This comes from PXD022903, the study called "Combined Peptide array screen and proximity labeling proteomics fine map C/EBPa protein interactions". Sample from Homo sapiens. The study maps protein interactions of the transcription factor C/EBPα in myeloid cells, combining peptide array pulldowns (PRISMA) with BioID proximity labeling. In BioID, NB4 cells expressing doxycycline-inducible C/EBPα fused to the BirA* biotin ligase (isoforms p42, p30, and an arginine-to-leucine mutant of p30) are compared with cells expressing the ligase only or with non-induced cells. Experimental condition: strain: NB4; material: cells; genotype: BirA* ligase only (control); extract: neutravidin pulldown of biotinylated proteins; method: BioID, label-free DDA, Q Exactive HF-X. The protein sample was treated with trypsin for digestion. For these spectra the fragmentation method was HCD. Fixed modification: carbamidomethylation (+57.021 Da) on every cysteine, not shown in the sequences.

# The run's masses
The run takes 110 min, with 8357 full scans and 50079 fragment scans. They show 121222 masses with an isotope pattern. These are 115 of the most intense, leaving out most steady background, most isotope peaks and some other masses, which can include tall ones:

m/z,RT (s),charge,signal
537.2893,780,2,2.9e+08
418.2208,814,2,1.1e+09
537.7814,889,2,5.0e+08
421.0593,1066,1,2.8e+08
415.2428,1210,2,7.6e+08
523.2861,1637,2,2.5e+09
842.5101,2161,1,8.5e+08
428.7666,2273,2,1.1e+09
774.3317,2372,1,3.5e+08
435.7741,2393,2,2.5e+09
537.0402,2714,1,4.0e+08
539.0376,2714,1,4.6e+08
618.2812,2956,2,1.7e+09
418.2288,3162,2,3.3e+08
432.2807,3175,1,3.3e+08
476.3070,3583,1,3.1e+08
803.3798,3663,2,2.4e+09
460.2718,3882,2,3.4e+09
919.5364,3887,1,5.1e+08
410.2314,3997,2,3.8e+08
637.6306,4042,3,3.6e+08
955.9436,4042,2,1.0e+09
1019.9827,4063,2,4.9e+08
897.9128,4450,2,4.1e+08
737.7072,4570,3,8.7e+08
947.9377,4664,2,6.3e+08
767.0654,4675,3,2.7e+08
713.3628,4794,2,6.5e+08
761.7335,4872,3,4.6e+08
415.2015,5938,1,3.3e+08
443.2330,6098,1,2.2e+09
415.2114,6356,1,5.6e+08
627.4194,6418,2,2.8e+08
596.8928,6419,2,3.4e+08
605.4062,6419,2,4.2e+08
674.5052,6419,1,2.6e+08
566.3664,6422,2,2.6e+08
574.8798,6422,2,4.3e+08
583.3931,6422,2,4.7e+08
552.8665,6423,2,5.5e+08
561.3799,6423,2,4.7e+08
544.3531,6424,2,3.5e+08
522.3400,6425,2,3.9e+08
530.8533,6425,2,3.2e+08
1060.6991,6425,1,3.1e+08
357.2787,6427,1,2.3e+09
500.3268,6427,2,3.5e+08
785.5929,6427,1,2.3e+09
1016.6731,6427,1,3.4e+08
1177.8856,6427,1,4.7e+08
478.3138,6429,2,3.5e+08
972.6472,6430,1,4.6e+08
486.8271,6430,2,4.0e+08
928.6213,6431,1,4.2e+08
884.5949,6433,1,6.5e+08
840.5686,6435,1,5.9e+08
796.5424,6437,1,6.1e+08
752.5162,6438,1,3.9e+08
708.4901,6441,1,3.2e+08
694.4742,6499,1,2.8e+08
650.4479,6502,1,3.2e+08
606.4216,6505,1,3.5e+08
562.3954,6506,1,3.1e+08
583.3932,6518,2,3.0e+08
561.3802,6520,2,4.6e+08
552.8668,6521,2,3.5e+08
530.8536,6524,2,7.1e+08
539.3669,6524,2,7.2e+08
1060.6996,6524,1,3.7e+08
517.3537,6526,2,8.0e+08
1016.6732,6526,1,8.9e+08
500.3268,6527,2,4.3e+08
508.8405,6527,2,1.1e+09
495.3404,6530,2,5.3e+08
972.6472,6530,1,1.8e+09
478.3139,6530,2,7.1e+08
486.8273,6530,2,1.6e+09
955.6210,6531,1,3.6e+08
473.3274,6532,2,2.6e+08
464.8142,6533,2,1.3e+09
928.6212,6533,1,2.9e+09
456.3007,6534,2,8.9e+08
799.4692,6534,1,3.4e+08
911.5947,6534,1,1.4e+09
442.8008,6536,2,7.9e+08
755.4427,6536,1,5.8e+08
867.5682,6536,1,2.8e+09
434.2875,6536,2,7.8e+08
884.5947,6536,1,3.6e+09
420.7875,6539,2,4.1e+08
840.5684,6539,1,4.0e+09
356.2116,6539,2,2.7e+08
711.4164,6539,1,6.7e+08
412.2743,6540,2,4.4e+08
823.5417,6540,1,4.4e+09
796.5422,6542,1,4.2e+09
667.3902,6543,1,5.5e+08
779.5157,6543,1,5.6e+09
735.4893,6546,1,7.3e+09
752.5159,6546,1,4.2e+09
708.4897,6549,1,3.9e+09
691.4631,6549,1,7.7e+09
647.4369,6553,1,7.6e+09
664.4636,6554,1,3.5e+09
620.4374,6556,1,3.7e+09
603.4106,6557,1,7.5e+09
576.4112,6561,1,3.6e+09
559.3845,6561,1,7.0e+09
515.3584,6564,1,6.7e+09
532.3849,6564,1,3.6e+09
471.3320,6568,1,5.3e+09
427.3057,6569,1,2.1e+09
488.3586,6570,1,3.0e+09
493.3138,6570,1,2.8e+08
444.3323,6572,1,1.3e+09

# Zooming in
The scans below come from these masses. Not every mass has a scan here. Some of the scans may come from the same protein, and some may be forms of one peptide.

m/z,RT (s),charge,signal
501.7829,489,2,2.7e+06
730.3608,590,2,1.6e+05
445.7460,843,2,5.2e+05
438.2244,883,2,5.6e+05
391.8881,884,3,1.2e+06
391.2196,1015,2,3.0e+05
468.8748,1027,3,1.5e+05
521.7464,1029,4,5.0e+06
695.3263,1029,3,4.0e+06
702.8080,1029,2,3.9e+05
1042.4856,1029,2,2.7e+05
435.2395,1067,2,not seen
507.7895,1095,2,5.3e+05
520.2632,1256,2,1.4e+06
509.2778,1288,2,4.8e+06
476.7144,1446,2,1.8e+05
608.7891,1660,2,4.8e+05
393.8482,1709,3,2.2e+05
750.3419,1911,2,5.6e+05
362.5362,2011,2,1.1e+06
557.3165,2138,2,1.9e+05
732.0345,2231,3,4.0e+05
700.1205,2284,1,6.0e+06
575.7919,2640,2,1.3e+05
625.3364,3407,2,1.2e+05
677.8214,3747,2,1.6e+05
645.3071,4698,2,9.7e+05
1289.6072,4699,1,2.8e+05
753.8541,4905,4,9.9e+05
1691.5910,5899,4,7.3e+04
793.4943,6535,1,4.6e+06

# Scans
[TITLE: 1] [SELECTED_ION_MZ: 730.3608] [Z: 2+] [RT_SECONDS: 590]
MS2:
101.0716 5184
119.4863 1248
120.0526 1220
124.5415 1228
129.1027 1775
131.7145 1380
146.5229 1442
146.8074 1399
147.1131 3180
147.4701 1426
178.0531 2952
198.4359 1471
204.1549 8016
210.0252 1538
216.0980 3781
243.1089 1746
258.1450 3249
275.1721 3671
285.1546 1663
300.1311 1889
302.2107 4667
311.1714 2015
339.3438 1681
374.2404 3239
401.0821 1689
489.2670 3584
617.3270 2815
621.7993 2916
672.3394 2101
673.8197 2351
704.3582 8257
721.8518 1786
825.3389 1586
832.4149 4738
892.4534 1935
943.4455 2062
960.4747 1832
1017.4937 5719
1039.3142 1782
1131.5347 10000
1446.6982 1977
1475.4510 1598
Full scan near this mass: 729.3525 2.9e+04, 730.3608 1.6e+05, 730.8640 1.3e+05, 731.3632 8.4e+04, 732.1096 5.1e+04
Ranked matches:
1) ISQNGQQSQDVQK, firm
Protein: Period circadian protein homolog 3 (PER3, P56645)
Marked peaks: y1 at 147.1131; y2 at 275.1721; y3 at 374.2404; y4 at 489.2670; y5 at 617.3270; y6 at 704.3582; y7 at 832.4149; y8 at 960.4747; y9 at 1017.4937; y10 at 1131.5347; y12++ at 673.8197; y1-H2O at 129.1027; y2-NH3 at 258.1450; y8-NH3 at 943.4455; b3-H2O at 311.1714; parent-NH3++ at 721.8518; internal-SQ at 216.0980; internal-QN at 243.1089; internal-QNG at 300.1311; imm. Q at 101.0716

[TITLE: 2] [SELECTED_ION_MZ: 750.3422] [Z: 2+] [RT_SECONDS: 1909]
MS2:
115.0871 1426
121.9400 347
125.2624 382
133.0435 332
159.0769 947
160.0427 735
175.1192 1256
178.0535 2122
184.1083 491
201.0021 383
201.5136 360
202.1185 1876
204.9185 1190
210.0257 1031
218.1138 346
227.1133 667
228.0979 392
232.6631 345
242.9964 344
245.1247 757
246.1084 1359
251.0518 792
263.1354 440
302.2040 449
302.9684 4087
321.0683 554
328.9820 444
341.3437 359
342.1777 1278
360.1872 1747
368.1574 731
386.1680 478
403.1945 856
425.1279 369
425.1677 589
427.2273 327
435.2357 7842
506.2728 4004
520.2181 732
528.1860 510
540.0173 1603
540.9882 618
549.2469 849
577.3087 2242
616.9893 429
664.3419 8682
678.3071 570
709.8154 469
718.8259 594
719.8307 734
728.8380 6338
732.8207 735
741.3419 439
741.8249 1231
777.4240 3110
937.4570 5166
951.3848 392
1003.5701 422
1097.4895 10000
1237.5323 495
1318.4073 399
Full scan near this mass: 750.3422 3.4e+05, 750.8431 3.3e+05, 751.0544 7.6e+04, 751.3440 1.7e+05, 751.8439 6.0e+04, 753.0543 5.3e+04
Ranked matches:
1) TGSRCCISAAPYR via the M+1 peak, good
Marked peaks: y1 at 175.1192; y3 at 435.2357; y4 at 506.2728; y5 at 577.3087; y6 at 664.3419; y7 at 777.4240; y8 at 937.4570; y9 at 1097.4895; y9++ at 549.2469; b2 at 159.0769; b3 at 246.1084; b3-H2O at 228.0979; a3 at 218.1138; parent-NH3++ at 741.3419; internal-CC at 321.0683; imm. C(cam) at 133.0435

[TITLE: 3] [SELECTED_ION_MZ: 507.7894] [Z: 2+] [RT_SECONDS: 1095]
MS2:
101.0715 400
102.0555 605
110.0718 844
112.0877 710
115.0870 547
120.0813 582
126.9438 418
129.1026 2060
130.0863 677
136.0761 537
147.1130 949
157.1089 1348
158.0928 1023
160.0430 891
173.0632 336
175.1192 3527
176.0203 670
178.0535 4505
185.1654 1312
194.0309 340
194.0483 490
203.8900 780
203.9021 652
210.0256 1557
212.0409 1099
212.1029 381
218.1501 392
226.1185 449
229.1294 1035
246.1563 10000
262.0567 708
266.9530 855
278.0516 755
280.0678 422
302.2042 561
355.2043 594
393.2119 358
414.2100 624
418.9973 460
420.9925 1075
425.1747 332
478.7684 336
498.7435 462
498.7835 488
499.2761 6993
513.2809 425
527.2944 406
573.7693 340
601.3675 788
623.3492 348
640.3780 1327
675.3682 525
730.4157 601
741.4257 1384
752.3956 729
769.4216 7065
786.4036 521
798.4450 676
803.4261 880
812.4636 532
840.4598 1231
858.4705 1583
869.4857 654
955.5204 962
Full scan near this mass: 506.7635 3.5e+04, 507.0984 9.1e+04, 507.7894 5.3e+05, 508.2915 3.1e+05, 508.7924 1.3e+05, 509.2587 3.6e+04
Ranked matches:
1) RQELLEAR, firm
Protein: Serine/threonine-protein kinase tousled-like 1 (TLK1, Q9UKI8) (or a close relative)
Marked peaks: y1 at 175.1192; y2 at 246.1563; y5 at 601.3675; y6 at 730.4157; y7 at 858.4705; b3 at 414.2100; b4 at 527.2944; b5 at 640.3780; b6 at 769.4216; b7 at 840.4598; y1-H2O at 157.1089; y1-NH3 at 158.0928; y2-NH3 at 229.1294; b5-NH3 at 623.3492; b6-NH3 at 752.3956; a6 at 741.4257; a7 at 812.4636; parent-H2O++ at 498.7835; parent-NH3++ at 499.2761; imm. Q at 101.0715; imm. E at 102.0555; imm. R-NH3 at 112.0877

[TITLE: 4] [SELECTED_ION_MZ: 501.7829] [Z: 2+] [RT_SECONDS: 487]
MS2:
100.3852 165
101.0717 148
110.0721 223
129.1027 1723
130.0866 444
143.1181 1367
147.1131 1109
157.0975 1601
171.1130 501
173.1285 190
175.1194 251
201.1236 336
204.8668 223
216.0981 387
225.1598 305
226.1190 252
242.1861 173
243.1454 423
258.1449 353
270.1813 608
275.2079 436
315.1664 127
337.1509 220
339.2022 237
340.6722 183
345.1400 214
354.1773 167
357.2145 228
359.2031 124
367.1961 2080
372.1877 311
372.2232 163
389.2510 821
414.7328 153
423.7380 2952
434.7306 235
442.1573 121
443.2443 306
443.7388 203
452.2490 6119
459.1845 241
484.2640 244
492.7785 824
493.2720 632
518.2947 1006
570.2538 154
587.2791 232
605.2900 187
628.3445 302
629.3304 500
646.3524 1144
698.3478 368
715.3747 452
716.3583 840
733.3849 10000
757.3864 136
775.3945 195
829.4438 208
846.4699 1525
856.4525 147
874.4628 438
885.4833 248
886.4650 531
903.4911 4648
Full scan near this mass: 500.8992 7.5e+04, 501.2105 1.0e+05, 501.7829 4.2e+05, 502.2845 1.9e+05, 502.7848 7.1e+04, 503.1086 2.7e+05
Ranked matches:
1) VGISQENKK, firm
Protein: PSME3-interacting protein (PSME3IP1, Q9GZU8)
Marked peaks: y1 at 147.1131; y2 at 275.2079; y3 at 389.2510; y4 at 518.2947; y5 at 646.3524; y6 at 733.3849; y6++ at 367.1961; y7 at 846.4699; y7++ at 423.7380; y8 at 903.4911; y8++ at 452.2490; b2 at 157.0975; b3 at 270.1813; b4 at 357.2145; b8 at 856.4525; y1-NH3 at 130.0866; y3-NH3 at 372.2232; y5-H2O at 628.3445; y5-NH3 at 629.3304; y5-NH3++ at 315.1664; y6-H2O at 715.3747; y6-NH3 at 716.3583; y7-NH3 at 829.4438; y7-H2O++ at 414.7328; y8-H2O at 885.4833; y8-NH3 at 886.4650; y8-H2O++ at 443.2443; y8-NH3++ at 443.7388; b4-H2O at 339.2022; a2 at 129.1027; a3 at 242.1861; parent-H2O++ at 492.7785; parent-NH3++ at 493.2720; internal-GI-CO at 143.1181; internal-GI at 171.1130; internal-IS-CO at 173.1285; internal-IS at 201.1236; internal-SQ at 216.0981; internal-NK at 243.1454; internal-GIS at 258.1449; internal-SQE at 345.1400; internal-ENK-H2O at 354.1773; internal-ENK at 372.1877; internal-SQEN at 459.1845; imm. Q at 101.0717

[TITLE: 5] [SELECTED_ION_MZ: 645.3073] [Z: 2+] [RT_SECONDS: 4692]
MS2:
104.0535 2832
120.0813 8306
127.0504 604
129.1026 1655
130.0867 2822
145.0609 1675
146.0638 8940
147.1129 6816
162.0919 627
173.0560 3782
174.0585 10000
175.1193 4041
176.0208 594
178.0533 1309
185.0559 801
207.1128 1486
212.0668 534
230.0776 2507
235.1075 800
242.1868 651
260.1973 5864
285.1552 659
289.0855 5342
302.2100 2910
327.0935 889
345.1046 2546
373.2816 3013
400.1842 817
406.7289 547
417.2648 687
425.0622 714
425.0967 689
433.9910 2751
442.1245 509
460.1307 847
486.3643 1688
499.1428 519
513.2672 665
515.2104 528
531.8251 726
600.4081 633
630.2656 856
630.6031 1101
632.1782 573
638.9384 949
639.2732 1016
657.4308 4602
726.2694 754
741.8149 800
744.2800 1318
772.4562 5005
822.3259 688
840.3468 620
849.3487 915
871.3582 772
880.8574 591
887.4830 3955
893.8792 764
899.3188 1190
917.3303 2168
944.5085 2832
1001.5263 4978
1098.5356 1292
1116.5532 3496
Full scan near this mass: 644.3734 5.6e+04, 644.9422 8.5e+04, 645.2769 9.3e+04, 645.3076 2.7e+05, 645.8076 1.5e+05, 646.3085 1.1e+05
Ranked matches:
1) (+42.01)-MDGGDDGNLIIK, firm
Protein: PSME3-interacting protein (PSME3IP1, Q9GZU8)
Marked peaks: y1 at 147.1129; y2 at 260.1973; y3 at 373.2816; y4 at 486.3643; y5 at 600.4081; y6 at 657.4308; y7 at 772.4562; y8 at 887.4830; y9 at 944.5085; y10 at 1001.5263; y11 at 1116.5532; b1 at 174.0585; b2 at 289.0855; b9 at 917.3303; y1-H2O at 129.1026; y1-NH3 at 130.0867; y2-H2O at 242.1868; y11-H2O at 1098.5356; b9-H2O at 899.3188; a1 at 146.0638; internal-DG-CO at 145.0609; internal-DG at 173.0560; internal-DGG at 230.0776; internal-GNL at 285.1552; internal-DGGD at 345.1046; internal-DGNL at 400.1842; imm. M at 104.0535

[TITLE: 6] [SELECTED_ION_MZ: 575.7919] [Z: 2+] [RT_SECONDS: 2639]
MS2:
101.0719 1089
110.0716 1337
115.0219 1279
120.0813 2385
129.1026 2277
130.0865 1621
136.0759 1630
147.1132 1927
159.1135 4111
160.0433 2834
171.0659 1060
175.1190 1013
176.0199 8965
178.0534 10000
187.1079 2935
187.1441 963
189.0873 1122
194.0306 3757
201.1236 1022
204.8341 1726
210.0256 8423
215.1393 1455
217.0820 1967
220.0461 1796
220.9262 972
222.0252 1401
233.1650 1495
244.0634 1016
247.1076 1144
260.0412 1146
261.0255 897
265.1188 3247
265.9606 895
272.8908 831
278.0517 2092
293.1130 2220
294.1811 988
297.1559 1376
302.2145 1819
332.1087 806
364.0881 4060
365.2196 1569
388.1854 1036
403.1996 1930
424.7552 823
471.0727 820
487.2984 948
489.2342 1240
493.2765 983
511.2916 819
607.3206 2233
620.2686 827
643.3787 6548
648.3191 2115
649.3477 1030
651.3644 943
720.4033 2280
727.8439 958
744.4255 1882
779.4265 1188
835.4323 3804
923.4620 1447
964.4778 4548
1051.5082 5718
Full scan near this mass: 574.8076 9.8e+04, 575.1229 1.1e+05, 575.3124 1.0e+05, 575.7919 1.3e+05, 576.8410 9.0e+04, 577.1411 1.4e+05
Ranked matches:
1) VSEDLNQAFK, firm
Protein: Cullin-5 (CUL5, Q93034)
Marked peaks: y1 at 147.1132; y2 at 294.1811; y3 at 365.2196; y4 at 493.2765; y5 at 607.3206; y6 at 720.4033; y7 at 835.4323; y8 at 964.4778; y9 at 1051.5082; b2 at 187.1079; y1-H2O at 129.1026; y1-NH3 at 130.0865; a2 at 159.1135; internal-SED at 332.1087; imm. Q at 101.0719; imm. F at 120.0813

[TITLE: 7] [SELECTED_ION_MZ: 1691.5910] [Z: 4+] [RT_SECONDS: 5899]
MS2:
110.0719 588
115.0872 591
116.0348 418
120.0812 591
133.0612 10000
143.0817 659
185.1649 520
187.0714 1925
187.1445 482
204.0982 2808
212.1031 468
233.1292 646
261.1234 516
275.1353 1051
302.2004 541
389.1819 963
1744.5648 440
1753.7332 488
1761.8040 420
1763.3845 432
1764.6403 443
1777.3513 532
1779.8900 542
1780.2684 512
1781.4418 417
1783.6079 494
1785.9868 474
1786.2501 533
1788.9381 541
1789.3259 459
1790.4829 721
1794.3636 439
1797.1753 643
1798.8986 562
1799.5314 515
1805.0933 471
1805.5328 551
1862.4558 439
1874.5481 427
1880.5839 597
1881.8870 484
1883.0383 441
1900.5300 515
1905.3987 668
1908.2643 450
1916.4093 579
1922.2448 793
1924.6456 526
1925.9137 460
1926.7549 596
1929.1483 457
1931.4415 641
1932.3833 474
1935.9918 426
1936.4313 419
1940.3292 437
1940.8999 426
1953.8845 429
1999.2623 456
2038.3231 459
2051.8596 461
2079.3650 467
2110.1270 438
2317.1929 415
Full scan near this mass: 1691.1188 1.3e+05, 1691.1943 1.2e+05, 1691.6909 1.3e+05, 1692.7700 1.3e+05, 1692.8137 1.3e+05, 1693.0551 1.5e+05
Ranked matches: unidentified

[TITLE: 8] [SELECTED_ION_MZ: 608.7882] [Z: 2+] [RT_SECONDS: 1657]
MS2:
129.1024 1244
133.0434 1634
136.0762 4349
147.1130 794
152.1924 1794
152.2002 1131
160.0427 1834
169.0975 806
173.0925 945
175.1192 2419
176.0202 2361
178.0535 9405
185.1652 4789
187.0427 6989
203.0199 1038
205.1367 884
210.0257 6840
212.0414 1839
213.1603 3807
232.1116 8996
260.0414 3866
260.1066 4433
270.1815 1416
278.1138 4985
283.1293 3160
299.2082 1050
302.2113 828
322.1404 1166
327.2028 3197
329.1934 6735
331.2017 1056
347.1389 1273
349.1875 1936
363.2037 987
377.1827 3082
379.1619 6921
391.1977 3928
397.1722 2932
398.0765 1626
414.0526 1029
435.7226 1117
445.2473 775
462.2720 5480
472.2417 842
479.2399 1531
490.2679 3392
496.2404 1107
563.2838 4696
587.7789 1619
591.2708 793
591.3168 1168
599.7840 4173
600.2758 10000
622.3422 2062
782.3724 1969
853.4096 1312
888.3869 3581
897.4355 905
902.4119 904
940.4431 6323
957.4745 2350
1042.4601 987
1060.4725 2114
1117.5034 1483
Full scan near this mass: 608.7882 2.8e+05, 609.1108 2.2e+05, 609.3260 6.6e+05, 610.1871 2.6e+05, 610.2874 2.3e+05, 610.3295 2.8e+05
Ranked matches:
1) CVSACGPRPGR, tentative
Marked peaks: y1 at 175.1192; y3 at 329.1934; y8++ at 435.7226; y9 at 957.4745; y9++ at 479.2399; b2 at 260.1066; b3 at 347.1389; b8 at 888.3869; b10 at 1042.4601; y6-NH3 at 622.3422; y7-NH3 at 782.3724; y8-NH3 at 853.4096; y9-NH3 at 940.4431; a1 at 133.0434; a2 at 232.1116; parent-H2O++ at 599.7840; parent-NH3++ at 600.2758

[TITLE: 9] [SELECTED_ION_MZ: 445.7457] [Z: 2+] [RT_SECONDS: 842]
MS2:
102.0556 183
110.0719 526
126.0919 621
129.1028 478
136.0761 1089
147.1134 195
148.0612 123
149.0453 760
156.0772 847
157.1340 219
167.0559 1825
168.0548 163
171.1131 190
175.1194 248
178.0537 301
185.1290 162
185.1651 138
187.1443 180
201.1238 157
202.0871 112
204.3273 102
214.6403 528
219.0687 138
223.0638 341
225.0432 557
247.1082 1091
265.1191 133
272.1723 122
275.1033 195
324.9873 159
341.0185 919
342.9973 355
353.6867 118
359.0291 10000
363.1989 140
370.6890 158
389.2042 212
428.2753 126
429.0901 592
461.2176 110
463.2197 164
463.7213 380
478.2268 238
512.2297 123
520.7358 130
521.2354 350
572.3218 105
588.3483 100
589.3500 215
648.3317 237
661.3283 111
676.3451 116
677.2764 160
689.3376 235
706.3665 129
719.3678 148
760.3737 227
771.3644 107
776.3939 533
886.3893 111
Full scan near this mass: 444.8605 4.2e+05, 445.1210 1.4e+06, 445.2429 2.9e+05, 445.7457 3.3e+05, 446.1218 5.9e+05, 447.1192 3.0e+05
Ranked matches:
1) IAYDRPR, good
Protein: SURP and G-patch domain-containing protein 2 (SUGP2, Q8IX01)
Marked peaks: y1 at 175.1194; y2 at 272.1723; y3 at 428.2753; y5 at 706.3665; y5++ at 353.6867; y6++ at 389.2042; b2 at 185.1290; b4 at 463.2197; y5-NH3 at 689.3376; y6-NH3 at 760.3737; a2 at 157.1340; imm. Y at 136.0761

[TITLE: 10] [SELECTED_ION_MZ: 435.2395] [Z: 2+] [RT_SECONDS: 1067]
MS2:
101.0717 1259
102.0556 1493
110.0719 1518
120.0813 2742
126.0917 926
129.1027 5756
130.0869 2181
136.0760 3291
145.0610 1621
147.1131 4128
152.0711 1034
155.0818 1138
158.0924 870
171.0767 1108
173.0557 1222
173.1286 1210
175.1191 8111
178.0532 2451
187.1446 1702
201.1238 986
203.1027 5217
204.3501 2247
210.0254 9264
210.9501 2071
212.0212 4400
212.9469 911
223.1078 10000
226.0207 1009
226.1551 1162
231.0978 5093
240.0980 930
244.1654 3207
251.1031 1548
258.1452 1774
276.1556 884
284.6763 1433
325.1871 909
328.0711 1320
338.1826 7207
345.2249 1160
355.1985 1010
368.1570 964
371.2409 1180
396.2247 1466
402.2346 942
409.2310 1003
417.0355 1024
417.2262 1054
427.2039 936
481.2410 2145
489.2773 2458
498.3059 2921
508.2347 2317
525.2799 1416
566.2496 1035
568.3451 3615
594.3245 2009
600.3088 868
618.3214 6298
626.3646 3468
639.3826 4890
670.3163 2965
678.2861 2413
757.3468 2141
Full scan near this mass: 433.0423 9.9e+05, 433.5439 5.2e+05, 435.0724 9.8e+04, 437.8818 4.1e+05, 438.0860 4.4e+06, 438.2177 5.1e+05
Ranked matches:
1) TIHELEK, tentative
Marked peaks: y1 at 147.1131; y2 at 276.1556; b4 at 481.2410; b5 at 594.3245; y1-H2O at 129.1027; y1-NH3 at 130.0869; y2-H2O at 258.1452; a2 at 187.1446; imm. E at 102.0556; imm. H at 110.0719

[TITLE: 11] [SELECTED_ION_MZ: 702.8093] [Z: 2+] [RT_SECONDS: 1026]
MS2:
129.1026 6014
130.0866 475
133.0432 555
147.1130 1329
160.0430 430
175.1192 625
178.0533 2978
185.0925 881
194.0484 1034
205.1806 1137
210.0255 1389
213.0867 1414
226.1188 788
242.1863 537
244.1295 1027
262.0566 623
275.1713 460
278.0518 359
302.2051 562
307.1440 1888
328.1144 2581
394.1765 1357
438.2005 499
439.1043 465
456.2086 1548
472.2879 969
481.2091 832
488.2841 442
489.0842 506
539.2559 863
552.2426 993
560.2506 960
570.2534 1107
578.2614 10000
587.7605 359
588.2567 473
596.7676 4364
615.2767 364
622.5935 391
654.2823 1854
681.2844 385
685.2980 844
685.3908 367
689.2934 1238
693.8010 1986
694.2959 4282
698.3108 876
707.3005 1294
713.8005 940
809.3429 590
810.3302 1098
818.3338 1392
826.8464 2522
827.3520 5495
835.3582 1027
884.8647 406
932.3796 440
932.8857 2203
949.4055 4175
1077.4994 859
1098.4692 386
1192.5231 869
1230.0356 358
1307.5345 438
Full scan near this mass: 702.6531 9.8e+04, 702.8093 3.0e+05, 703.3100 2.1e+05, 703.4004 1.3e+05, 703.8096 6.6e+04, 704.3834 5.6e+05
Ranked matches:
1) PDDKNQEPSSCK, firm
Protein: PSME3-interacting protein (PSME3IP1, Q9GZU8)
Marked peaks: y1 at 147.1130; y2 at 307.1440; y3 at 394.1765; y4 at 481.2091; y5 at 578.2614; y6 at 707.3005; y7 at 835.3582; y8 at 949.4055; y9 at 1077.4994; y9++ at 539.2559; y10 at 1192.5231; y10++ at 596.7676; y11++ at 654.2823; b2 at 213.0867; b3 at 328.1144; b4 at 456.2086; b5 at 570.2534; b6 at 698.3108; b7 at 827.3520; b10 at 1098.4692; y1-H2O at 129.1026; y1-NH3 at 130.0866; y5-H2O at 560.2506; y6-H2O at 689.2934; y7-NH3 at 818.3338; y8-NH3 at 932.3796; y10-H2O++ at 587.7605; y10-NH3++ at 588.2567; b4-H2O at 438.2005; b5-H2O at 552.2426; b6-NH3 at 681.2844; b7-H2O at 809.3429; b7-NH3 at 810.3302; a2 at 185.0925; parent-H2O++ at 693.8010; parent-NH3++ at 694.2959; internal-DK at 244.1295; imm. C(cam) at 133.0432

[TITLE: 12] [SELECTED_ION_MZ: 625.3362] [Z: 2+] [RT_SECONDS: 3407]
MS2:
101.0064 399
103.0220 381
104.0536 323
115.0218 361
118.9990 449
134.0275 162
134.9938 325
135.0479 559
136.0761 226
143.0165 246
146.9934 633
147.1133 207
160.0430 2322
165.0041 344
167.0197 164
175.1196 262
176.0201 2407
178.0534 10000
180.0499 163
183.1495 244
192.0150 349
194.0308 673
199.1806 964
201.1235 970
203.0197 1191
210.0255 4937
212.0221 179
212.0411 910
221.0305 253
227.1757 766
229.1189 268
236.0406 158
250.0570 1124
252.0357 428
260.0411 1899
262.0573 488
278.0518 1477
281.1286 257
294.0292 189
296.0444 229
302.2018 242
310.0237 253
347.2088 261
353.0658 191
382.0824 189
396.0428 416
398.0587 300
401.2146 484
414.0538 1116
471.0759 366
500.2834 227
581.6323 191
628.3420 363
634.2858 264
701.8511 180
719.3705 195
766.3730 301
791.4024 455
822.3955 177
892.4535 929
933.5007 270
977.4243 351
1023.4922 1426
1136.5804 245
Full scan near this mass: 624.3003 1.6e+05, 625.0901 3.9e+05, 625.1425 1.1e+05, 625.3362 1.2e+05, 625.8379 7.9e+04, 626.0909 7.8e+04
Ranked matches:
1) ILMTYQVPER, good
Protein: Period circadian protein homolog 3 (PER3, P56645)
Marked peaks: y1 at 175.1196; y3 at 401.2146; y4 at 500.2834; y5 at 628.3420; y6 at 791.4024; y7 at 892.4535; y8 at 1023.4922; y9 at 1136.5804; b2 at 227.1757; a2 at 199.1806; imm. M at 104.0536; imm. Y at 136.0761

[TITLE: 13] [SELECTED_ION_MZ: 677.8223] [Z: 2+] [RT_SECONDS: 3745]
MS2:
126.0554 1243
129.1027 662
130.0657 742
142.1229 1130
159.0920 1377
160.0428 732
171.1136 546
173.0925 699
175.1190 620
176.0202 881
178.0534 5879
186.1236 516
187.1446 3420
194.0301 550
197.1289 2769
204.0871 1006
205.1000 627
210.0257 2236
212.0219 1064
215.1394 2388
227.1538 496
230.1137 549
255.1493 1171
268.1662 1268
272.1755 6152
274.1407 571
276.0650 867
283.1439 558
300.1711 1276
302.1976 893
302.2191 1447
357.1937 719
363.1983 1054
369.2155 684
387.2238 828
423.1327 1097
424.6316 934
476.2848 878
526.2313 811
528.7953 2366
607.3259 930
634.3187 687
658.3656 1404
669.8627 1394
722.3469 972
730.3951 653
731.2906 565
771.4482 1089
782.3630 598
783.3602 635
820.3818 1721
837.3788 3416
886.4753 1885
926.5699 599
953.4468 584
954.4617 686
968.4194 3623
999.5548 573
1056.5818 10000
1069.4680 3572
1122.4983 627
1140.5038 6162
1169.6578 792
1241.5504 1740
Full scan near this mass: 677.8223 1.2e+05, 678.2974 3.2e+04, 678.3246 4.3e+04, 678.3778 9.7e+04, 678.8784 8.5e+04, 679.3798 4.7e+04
Ranked matches:
1) ITATMDDMLSTR, firm
Protein: AT-rich interactive domain-containing protein 1A (ARID1A, O14497)
Marked peaks: y1 at 175.1190; y3 at 363.1983; y4 at 476.2848; y5 at 607.3259; y6 at 722.3469; y7 at 837.3788; y8 at 968.4194; y9 at 1069.4680; y10 at 1140.5038; y11 at 1241.5504; b2 at 215.1394; b4 at 387.2238; y9-H2O++ at 526.2313; y10-H2O at 1122.4983; b2-H2O at 197.1289; b3-H2O at 268.1662; b4-H2O at 369.2155; a2 at 187.1446; internal-TAT at 274.1407

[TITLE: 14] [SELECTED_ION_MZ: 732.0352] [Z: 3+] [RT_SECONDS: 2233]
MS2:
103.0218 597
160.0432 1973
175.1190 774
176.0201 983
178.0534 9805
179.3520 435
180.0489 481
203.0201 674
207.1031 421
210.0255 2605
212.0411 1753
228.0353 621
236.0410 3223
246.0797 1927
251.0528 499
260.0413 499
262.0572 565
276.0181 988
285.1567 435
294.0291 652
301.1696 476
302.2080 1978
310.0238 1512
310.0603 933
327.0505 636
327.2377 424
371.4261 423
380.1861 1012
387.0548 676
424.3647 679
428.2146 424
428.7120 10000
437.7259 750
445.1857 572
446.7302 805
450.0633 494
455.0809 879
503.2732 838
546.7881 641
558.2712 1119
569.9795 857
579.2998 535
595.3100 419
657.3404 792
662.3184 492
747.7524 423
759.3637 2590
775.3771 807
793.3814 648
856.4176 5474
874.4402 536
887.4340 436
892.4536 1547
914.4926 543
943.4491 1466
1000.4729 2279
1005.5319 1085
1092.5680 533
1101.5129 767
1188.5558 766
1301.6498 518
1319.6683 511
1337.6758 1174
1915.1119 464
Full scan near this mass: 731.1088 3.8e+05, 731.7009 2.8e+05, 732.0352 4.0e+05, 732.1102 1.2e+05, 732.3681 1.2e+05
Ranked matches:
1) TPSHPTATVLSTGSPPSESPSR via the M+1 peak, firm
Protein: Period circadian protein homolog 3 (PER3, P56645)
Marked peaks: y1 at 175.1190; y6 at 662.3184; y7 at 759.3637; y7++ at 380.1861; y8 at 856.4176; y8++ at 428.7120; y9 at 943.4491; y10 at 1000.4729; y11 at 1101.5129; y12 at 1188.5558; b8 at 793.3814; b9 at 892.4536; b9++ at 446.7302; b10 at 1005.5319; b10++ at 503.2732; b11 at 1092.5680; b11++ at 546.7881; b14 at 1337.6758; b8-H2O at 775.3771; b9-H2O++ at 437.7259; b14-H2O at 1319.6683

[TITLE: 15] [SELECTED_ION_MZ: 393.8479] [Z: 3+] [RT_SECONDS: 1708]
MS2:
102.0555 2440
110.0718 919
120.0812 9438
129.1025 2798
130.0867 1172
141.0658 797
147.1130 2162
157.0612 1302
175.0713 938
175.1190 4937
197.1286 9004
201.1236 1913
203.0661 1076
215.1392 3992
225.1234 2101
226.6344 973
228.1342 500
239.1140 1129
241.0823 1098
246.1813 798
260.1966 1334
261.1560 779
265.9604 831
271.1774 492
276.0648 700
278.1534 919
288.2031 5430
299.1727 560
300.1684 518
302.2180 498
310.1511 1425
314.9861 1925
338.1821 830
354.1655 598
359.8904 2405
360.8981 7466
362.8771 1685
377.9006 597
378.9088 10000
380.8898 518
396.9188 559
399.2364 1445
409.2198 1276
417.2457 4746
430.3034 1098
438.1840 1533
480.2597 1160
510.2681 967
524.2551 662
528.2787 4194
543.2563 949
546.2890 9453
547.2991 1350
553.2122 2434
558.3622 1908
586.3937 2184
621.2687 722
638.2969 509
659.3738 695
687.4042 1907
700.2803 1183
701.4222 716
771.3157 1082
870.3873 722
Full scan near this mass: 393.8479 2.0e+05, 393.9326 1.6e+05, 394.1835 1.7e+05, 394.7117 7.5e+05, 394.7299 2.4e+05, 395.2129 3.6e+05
Ranked matches:
1) ATHVAFDCMK, firm
Protein: 1-acyl-sn-glycerol-3-phosphate acyltransferase epsilon (AGPAT5, Q9NUQ2)
Marked peaks: y1 at 147.1130; y2 at 278.1534; y3 at 438.1840; y4 at 553.2122; y5 at 700.2803; y6 at 771.3157; y7 at 870.3873; b3 at 310.1511; b4 at 409.2198; b5 at 480.2597; y1-H2O at 129.1025; y1-NH3 at 130.0867; imm. H at 110.0718; imm. F at 120.0812

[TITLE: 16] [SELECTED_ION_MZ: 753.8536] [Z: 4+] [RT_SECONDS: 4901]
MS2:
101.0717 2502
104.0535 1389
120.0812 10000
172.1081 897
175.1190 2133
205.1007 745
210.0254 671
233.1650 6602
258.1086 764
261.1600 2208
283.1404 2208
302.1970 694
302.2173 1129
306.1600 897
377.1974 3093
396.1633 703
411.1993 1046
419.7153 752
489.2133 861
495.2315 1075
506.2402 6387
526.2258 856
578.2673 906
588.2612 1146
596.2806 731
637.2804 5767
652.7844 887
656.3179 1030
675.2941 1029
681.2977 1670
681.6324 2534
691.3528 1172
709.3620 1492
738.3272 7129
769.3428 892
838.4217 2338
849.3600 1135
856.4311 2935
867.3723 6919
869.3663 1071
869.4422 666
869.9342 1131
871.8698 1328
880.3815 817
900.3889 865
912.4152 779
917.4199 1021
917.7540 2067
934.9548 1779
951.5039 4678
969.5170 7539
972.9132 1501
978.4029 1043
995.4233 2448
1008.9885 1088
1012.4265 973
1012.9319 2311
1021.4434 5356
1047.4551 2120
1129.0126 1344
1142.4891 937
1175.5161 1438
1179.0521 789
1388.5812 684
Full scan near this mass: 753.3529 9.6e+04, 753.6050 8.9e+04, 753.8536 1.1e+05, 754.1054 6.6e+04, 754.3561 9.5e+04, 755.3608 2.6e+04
Ranked matches: unidentified

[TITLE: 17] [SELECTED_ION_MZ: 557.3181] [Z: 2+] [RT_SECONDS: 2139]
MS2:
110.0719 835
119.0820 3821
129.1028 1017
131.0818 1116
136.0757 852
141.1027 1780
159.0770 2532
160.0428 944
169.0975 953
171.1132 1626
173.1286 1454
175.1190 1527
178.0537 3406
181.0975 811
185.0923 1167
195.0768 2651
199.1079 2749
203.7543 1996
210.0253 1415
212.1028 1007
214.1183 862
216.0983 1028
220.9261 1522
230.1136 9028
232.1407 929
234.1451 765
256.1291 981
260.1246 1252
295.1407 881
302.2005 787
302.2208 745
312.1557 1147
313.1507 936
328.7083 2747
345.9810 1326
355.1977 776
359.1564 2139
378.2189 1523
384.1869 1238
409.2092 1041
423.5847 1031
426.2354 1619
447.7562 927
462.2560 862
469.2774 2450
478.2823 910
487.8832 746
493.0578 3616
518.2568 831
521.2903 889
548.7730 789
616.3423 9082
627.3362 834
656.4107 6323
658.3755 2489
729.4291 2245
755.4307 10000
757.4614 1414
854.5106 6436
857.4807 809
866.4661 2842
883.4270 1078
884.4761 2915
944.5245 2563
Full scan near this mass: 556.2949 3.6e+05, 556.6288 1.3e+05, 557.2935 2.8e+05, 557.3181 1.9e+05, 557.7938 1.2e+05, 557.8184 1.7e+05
Ranked matches:
1) SATPTPTVIAR, firm
Protein: Zinc finger protein 516 (ZNF516, Q92618)
Marked peaks: y1 at 175.1190; y6 at 656.4107; y6++ at 328.7083; y7 at 757.4614; y8 at 854.5106; y9++ at 478.2823; b2 at 159.0770; b3 at 260.1246; y9-H2O++ at 469.2774; a2 at 131.0818
Likely also present: TQEPPVDLSK, 2+, precursor 557.29. Ions: b2 at 230.1136; y2 at 234.1451; b3 at 359.1564; y4 at 462.2560; y6 at 658.3755; y7 at 755.4307; y8 at 884.4761

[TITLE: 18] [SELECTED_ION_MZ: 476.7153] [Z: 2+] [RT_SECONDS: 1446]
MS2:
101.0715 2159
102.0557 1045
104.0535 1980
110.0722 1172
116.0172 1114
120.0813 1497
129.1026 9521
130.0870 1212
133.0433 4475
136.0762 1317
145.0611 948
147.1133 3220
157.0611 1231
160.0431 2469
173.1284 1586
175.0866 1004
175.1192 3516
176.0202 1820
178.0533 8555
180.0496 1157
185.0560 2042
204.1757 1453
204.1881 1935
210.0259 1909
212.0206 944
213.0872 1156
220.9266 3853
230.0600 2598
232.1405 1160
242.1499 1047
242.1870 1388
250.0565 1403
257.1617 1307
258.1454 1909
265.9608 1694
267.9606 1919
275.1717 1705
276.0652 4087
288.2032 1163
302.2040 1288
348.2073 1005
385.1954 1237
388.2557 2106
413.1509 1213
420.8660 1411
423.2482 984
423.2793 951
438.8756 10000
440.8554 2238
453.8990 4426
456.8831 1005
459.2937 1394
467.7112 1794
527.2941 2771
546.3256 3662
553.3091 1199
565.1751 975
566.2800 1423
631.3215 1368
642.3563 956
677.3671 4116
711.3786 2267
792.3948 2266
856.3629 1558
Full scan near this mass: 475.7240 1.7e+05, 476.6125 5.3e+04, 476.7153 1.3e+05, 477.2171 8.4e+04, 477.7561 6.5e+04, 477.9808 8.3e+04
Ranked matches:
1) CDMSALQK, firm
Protein: SWI/SNF-related matrix-associated actin-dependent regulator of chromatin subfamily A member 2 (SMARCA2, P51531)
Marked peaks: y1 at 147.1133; y2 at 275.1717; y3 at 388.2557; y4 at 459.2937; y5 at 546.3256; y6 at 677.3671; y7 at 792.3948; b2 at 276.0652; b5 at 565.1751; y1-H2O at 129.1026; y1-NH3 at 130.0870; y2-H2O at 257.1617; y2-NH3 at 258.1454; a1 at 133.0433; parent-H2O++ at 467.7112; imm. Q at 101.0715; imm. M at 104.0535

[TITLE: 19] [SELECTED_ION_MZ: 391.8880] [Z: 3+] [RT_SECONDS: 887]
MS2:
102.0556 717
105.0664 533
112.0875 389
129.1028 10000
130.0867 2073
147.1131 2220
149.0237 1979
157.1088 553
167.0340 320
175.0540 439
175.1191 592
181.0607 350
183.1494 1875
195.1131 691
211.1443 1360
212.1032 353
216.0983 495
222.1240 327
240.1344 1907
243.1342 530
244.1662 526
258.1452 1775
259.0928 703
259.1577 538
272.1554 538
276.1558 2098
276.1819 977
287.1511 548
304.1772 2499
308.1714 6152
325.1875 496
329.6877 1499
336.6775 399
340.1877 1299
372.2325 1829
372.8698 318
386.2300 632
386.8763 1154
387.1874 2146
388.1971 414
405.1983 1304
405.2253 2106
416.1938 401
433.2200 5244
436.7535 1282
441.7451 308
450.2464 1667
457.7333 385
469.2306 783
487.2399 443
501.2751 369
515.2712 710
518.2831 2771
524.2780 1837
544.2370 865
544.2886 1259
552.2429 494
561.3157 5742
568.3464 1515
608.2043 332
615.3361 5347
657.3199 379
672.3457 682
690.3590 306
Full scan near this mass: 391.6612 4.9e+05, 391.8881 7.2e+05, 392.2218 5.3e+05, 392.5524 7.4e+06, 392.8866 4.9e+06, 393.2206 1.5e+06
Ranked matches:
1) REEELKELK, tentative
2) EERIKELEK, speculative
Protein: PSME3-interacting protein (PSME3IP1, Q9GZU8), if the peptide is right
Marked peaks, taking the likeliest candidate: y1 at 147.1131; b4 at 544.2370; b5 at 657.3199; b7++ at 457.7333; y1-H2O at 129.1028; y1-NH3 at 130.0867; imm. E at 102.0556; imm. R-NH3 at 112.0875

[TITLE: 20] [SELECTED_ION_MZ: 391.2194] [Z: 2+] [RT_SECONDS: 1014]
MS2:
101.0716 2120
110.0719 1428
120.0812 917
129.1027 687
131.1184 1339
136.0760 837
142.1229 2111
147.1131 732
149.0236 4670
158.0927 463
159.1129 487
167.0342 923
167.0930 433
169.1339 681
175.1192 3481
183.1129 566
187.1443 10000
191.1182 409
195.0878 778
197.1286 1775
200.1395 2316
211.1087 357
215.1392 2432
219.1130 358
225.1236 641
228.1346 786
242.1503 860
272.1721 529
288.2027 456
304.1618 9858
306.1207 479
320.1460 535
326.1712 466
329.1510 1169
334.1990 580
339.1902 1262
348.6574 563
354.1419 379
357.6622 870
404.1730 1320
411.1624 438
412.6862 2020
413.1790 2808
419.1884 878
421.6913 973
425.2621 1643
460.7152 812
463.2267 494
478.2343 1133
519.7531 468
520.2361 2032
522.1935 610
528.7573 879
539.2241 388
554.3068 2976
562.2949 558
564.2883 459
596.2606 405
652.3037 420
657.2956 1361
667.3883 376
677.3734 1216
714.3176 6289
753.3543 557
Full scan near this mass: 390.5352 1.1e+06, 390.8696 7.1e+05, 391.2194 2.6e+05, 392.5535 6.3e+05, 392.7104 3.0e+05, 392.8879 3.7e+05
Ranked matches: no peptide assigned

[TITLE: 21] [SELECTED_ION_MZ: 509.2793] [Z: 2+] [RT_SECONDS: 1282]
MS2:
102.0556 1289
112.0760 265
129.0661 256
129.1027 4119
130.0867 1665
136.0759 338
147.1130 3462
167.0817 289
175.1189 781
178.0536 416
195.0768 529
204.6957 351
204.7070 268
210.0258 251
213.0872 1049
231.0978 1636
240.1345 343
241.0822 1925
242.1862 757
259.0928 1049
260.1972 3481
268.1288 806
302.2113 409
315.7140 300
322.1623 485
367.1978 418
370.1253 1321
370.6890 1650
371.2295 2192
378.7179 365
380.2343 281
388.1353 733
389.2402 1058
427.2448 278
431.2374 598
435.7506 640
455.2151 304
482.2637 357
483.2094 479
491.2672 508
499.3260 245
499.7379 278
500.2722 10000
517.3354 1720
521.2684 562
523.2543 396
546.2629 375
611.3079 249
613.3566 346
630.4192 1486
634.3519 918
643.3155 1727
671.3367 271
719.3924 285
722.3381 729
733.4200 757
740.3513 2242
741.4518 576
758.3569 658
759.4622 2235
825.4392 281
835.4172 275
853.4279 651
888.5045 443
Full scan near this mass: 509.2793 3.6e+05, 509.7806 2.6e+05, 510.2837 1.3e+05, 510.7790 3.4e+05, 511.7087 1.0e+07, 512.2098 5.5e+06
Ranked matches:
1) EEELKELK, firm
Protein: PSME3-interacting protein (PSME3IP1, Q9GZU8) (or a close relative)
Marked peaks: y1 at 147.1130; y2 at 260.1972; y3 at 389.2402; y4 at 517.3354; y5 at 630.4192; y5++ at 315.7140; y6 at 759.4622; y6++ at 380.2343; y7 at 888.5045; b2 at 259.0928; b3 at 388.1353; b6 at 758.3569; y1-H2O at 129.1027; y1-NH3 at 130.0867; y2-H2O at 242.1862; y3-H2O at 371.2295; y4-H2O at 499.3260; y6-H2O at 741.4518; y7-H2O++ at 435.7506; b2-H2O at 241.0822; b3-H2O at 370.1253; b4-H2O at 483.2094; b5-H2O at 611.3079; b6-H2O at 740.3513; b7-H2O at 853.4279; a1 at 102.0556; a2 at 231.0978; parent-H2O++ at 500.2722

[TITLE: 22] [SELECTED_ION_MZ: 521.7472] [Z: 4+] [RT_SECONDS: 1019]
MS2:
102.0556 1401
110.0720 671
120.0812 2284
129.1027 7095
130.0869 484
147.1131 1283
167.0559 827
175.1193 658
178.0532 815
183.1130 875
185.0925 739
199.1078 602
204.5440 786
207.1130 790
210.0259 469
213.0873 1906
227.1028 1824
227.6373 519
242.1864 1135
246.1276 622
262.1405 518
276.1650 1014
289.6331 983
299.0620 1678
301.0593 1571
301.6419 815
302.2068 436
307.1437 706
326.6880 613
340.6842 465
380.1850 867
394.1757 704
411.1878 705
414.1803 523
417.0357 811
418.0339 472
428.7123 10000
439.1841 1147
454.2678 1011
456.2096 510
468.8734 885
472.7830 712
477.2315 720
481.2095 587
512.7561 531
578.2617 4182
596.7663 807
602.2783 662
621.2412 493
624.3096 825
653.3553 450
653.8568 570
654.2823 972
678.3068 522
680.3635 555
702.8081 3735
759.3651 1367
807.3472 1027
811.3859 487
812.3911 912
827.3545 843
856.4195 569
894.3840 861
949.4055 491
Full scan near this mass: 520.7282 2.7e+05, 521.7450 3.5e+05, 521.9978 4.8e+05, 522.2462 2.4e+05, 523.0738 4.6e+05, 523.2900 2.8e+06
Compared with scan 11, the neutral mass is about 679.36 Da heavier. The two peak together, so the shorter may have broken off the longer in the ion source. The peaks in common include scan 11's y1, y2, y3, y4, y5, y8, y10++ and y11++.
Ranked matches:
1) LKPDPEPDDKNQEPSSCK, firm
Protein: PSME3-interacting protein (PSME3IP1, Q9GZU8)
Marked peaks: y1 at 147.1131; y2 at 307.1437; y3 at 394.1757; y4 at 481.2095; y5 at 578.2617; y5++ at 289.6331; y8 at 949.4055; y10++ at 596.7663; y11++ at 654.2823; y12++ at 702.8081; y12+++ at 468.8734; b2 at 242.1864; b4 at 454.2678; b4++ at 227.6373; b5++ at 276.1650; b6 at 680.3635; b6++ at 340.6842; y1-H2O at 129.1027; y1-NH3 at 130.0869; y14-NH3++ at 807.3472; internal-PDPE at 439.1841; internal-PDDK at 456.2096; imm. E at 102.0556

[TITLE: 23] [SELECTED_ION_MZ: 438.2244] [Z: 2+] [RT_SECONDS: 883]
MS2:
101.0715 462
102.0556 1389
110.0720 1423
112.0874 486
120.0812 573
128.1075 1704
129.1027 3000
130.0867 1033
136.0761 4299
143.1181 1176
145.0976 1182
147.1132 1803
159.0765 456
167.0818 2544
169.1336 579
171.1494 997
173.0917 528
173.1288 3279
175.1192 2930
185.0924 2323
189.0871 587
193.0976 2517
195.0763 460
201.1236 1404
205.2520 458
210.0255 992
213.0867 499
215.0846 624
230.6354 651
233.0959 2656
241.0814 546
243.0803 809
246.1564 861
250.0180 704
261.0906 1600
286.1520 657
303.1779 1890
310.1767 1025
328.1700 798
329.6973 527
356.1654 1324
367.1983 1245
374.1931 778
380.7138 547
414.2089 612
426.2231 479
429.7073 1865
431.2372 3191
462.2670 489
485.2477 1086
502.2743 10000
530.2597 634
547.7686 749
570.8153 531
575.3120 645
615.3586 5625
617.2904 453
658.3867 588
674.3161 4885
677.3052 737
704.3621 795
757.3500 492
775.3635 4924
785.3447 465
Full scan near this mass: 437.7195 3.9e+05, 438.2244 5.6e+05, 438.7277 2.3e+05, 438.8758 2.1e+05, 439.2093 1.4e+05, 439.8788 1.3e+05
Ranked matches:
1) EMIAQQR, firm
Protein: Survival of motor neuron-related-splicing factor 30 (SMNDC1, O75940)
Marked peaks: y1 at 175.1192; y2 at 303.1779; y3 at 431.2372; y4 at 502.2743; y5 at 615.3586; b2 at 261.0906; y2-NH3 at 286.1520; y3-NH3 at 414.2089; y4-NH3 at 485.2477; b2-H2O at 243.0803; b3-H2O at 356.1654; a1 at 102.0556; a2 at 233.0959; parent-NH3++ at 429.7073; imm. Q at 101.0715; imm. R-NH3 at 112.0874

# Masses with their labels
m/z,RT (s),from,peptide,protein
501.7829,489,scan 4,VGISQENKK,PSME3IP1
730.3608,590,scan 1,ISQNGQQSQDVQK,PER3
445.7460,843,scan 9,IAYDRPR,SUGP2
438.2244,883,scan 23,EMIAQQR,SMNDC1
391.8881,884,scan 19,REEELKELK (uncertain),"PSME3IP1, if the peptide is right"
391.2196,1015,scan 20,unassigned,-
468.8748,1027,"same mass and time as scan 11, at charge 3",PDDKNQEPSSCK,PSME3IP1
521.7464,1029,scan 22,LKPDPEPDDKNQEPSSCK,PSME3IP1
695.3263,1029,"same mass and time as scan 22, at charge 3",LKPDPEPDDKNQEPSSCK,PSME3IP1
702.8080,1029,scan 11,PDDKNQEPSSCK,PSME3IP1
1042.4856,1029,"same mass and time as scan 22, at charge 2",LKPDPEPDDKNQEPSSCK,PSME3IP1
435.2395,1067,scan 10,TIHELEK (uncertain),-
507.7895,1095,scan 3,RQELLEAR,TLK1 (or a close relative)
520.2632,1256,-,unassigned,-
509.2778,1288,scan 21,EEELKELK,PSME3IP1 (or a close relative)
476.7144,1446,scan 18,CDMSALQK,SMARCA2
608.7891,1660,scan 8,CVSACGPRPGR (uncertain),-
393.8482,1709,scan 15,ATHVAFDCMK,AGPAT5
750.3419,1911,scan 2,TGSRCCISAAPYR via the M+1 peak,-
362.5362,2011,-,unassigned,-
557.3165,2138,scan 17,SATPTPTVIAR,ZNF516
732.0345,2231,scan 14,TPSHPTATVLSTGSPPSESPSR via the M+1 peak,PER3
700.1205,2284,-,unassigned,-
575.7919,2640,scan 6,VSEDLNQAFK,CUL5
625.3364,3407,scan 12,ILMTYQVPER,PER3
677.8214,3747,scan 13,ITATMDDMLSTR,ARID1A
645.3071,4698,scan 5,(+42.01)-MDGGDDGNLIIK,PSME3IP1
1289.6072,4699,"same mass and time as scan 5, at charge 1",(+42.01)-MDGGDDGNLIIK,PSME3IP1
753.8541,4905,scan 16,unassigned,-
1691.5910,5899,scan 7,unassigned,-
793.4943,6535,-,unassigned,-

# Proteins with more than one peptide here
- Scans 1, 12 and 14: 3 peptides of Period circadian protein homolog 3 (PER3, P56645). These scans cover residues 1035-1056, 1080-1092 and 1115-1124 of its 1201 residues.
- Scans 4, 5, 11, 21 and 22: 5 peptides of PSME3-interacting protein (PSME3IP1, Q9GZU8). These scans cover residues 1-12, 106-113, 122-130 and 171-188 of its 254 residues. 1 of the peptides could also come from a close relative. Scan 19 may belong here too.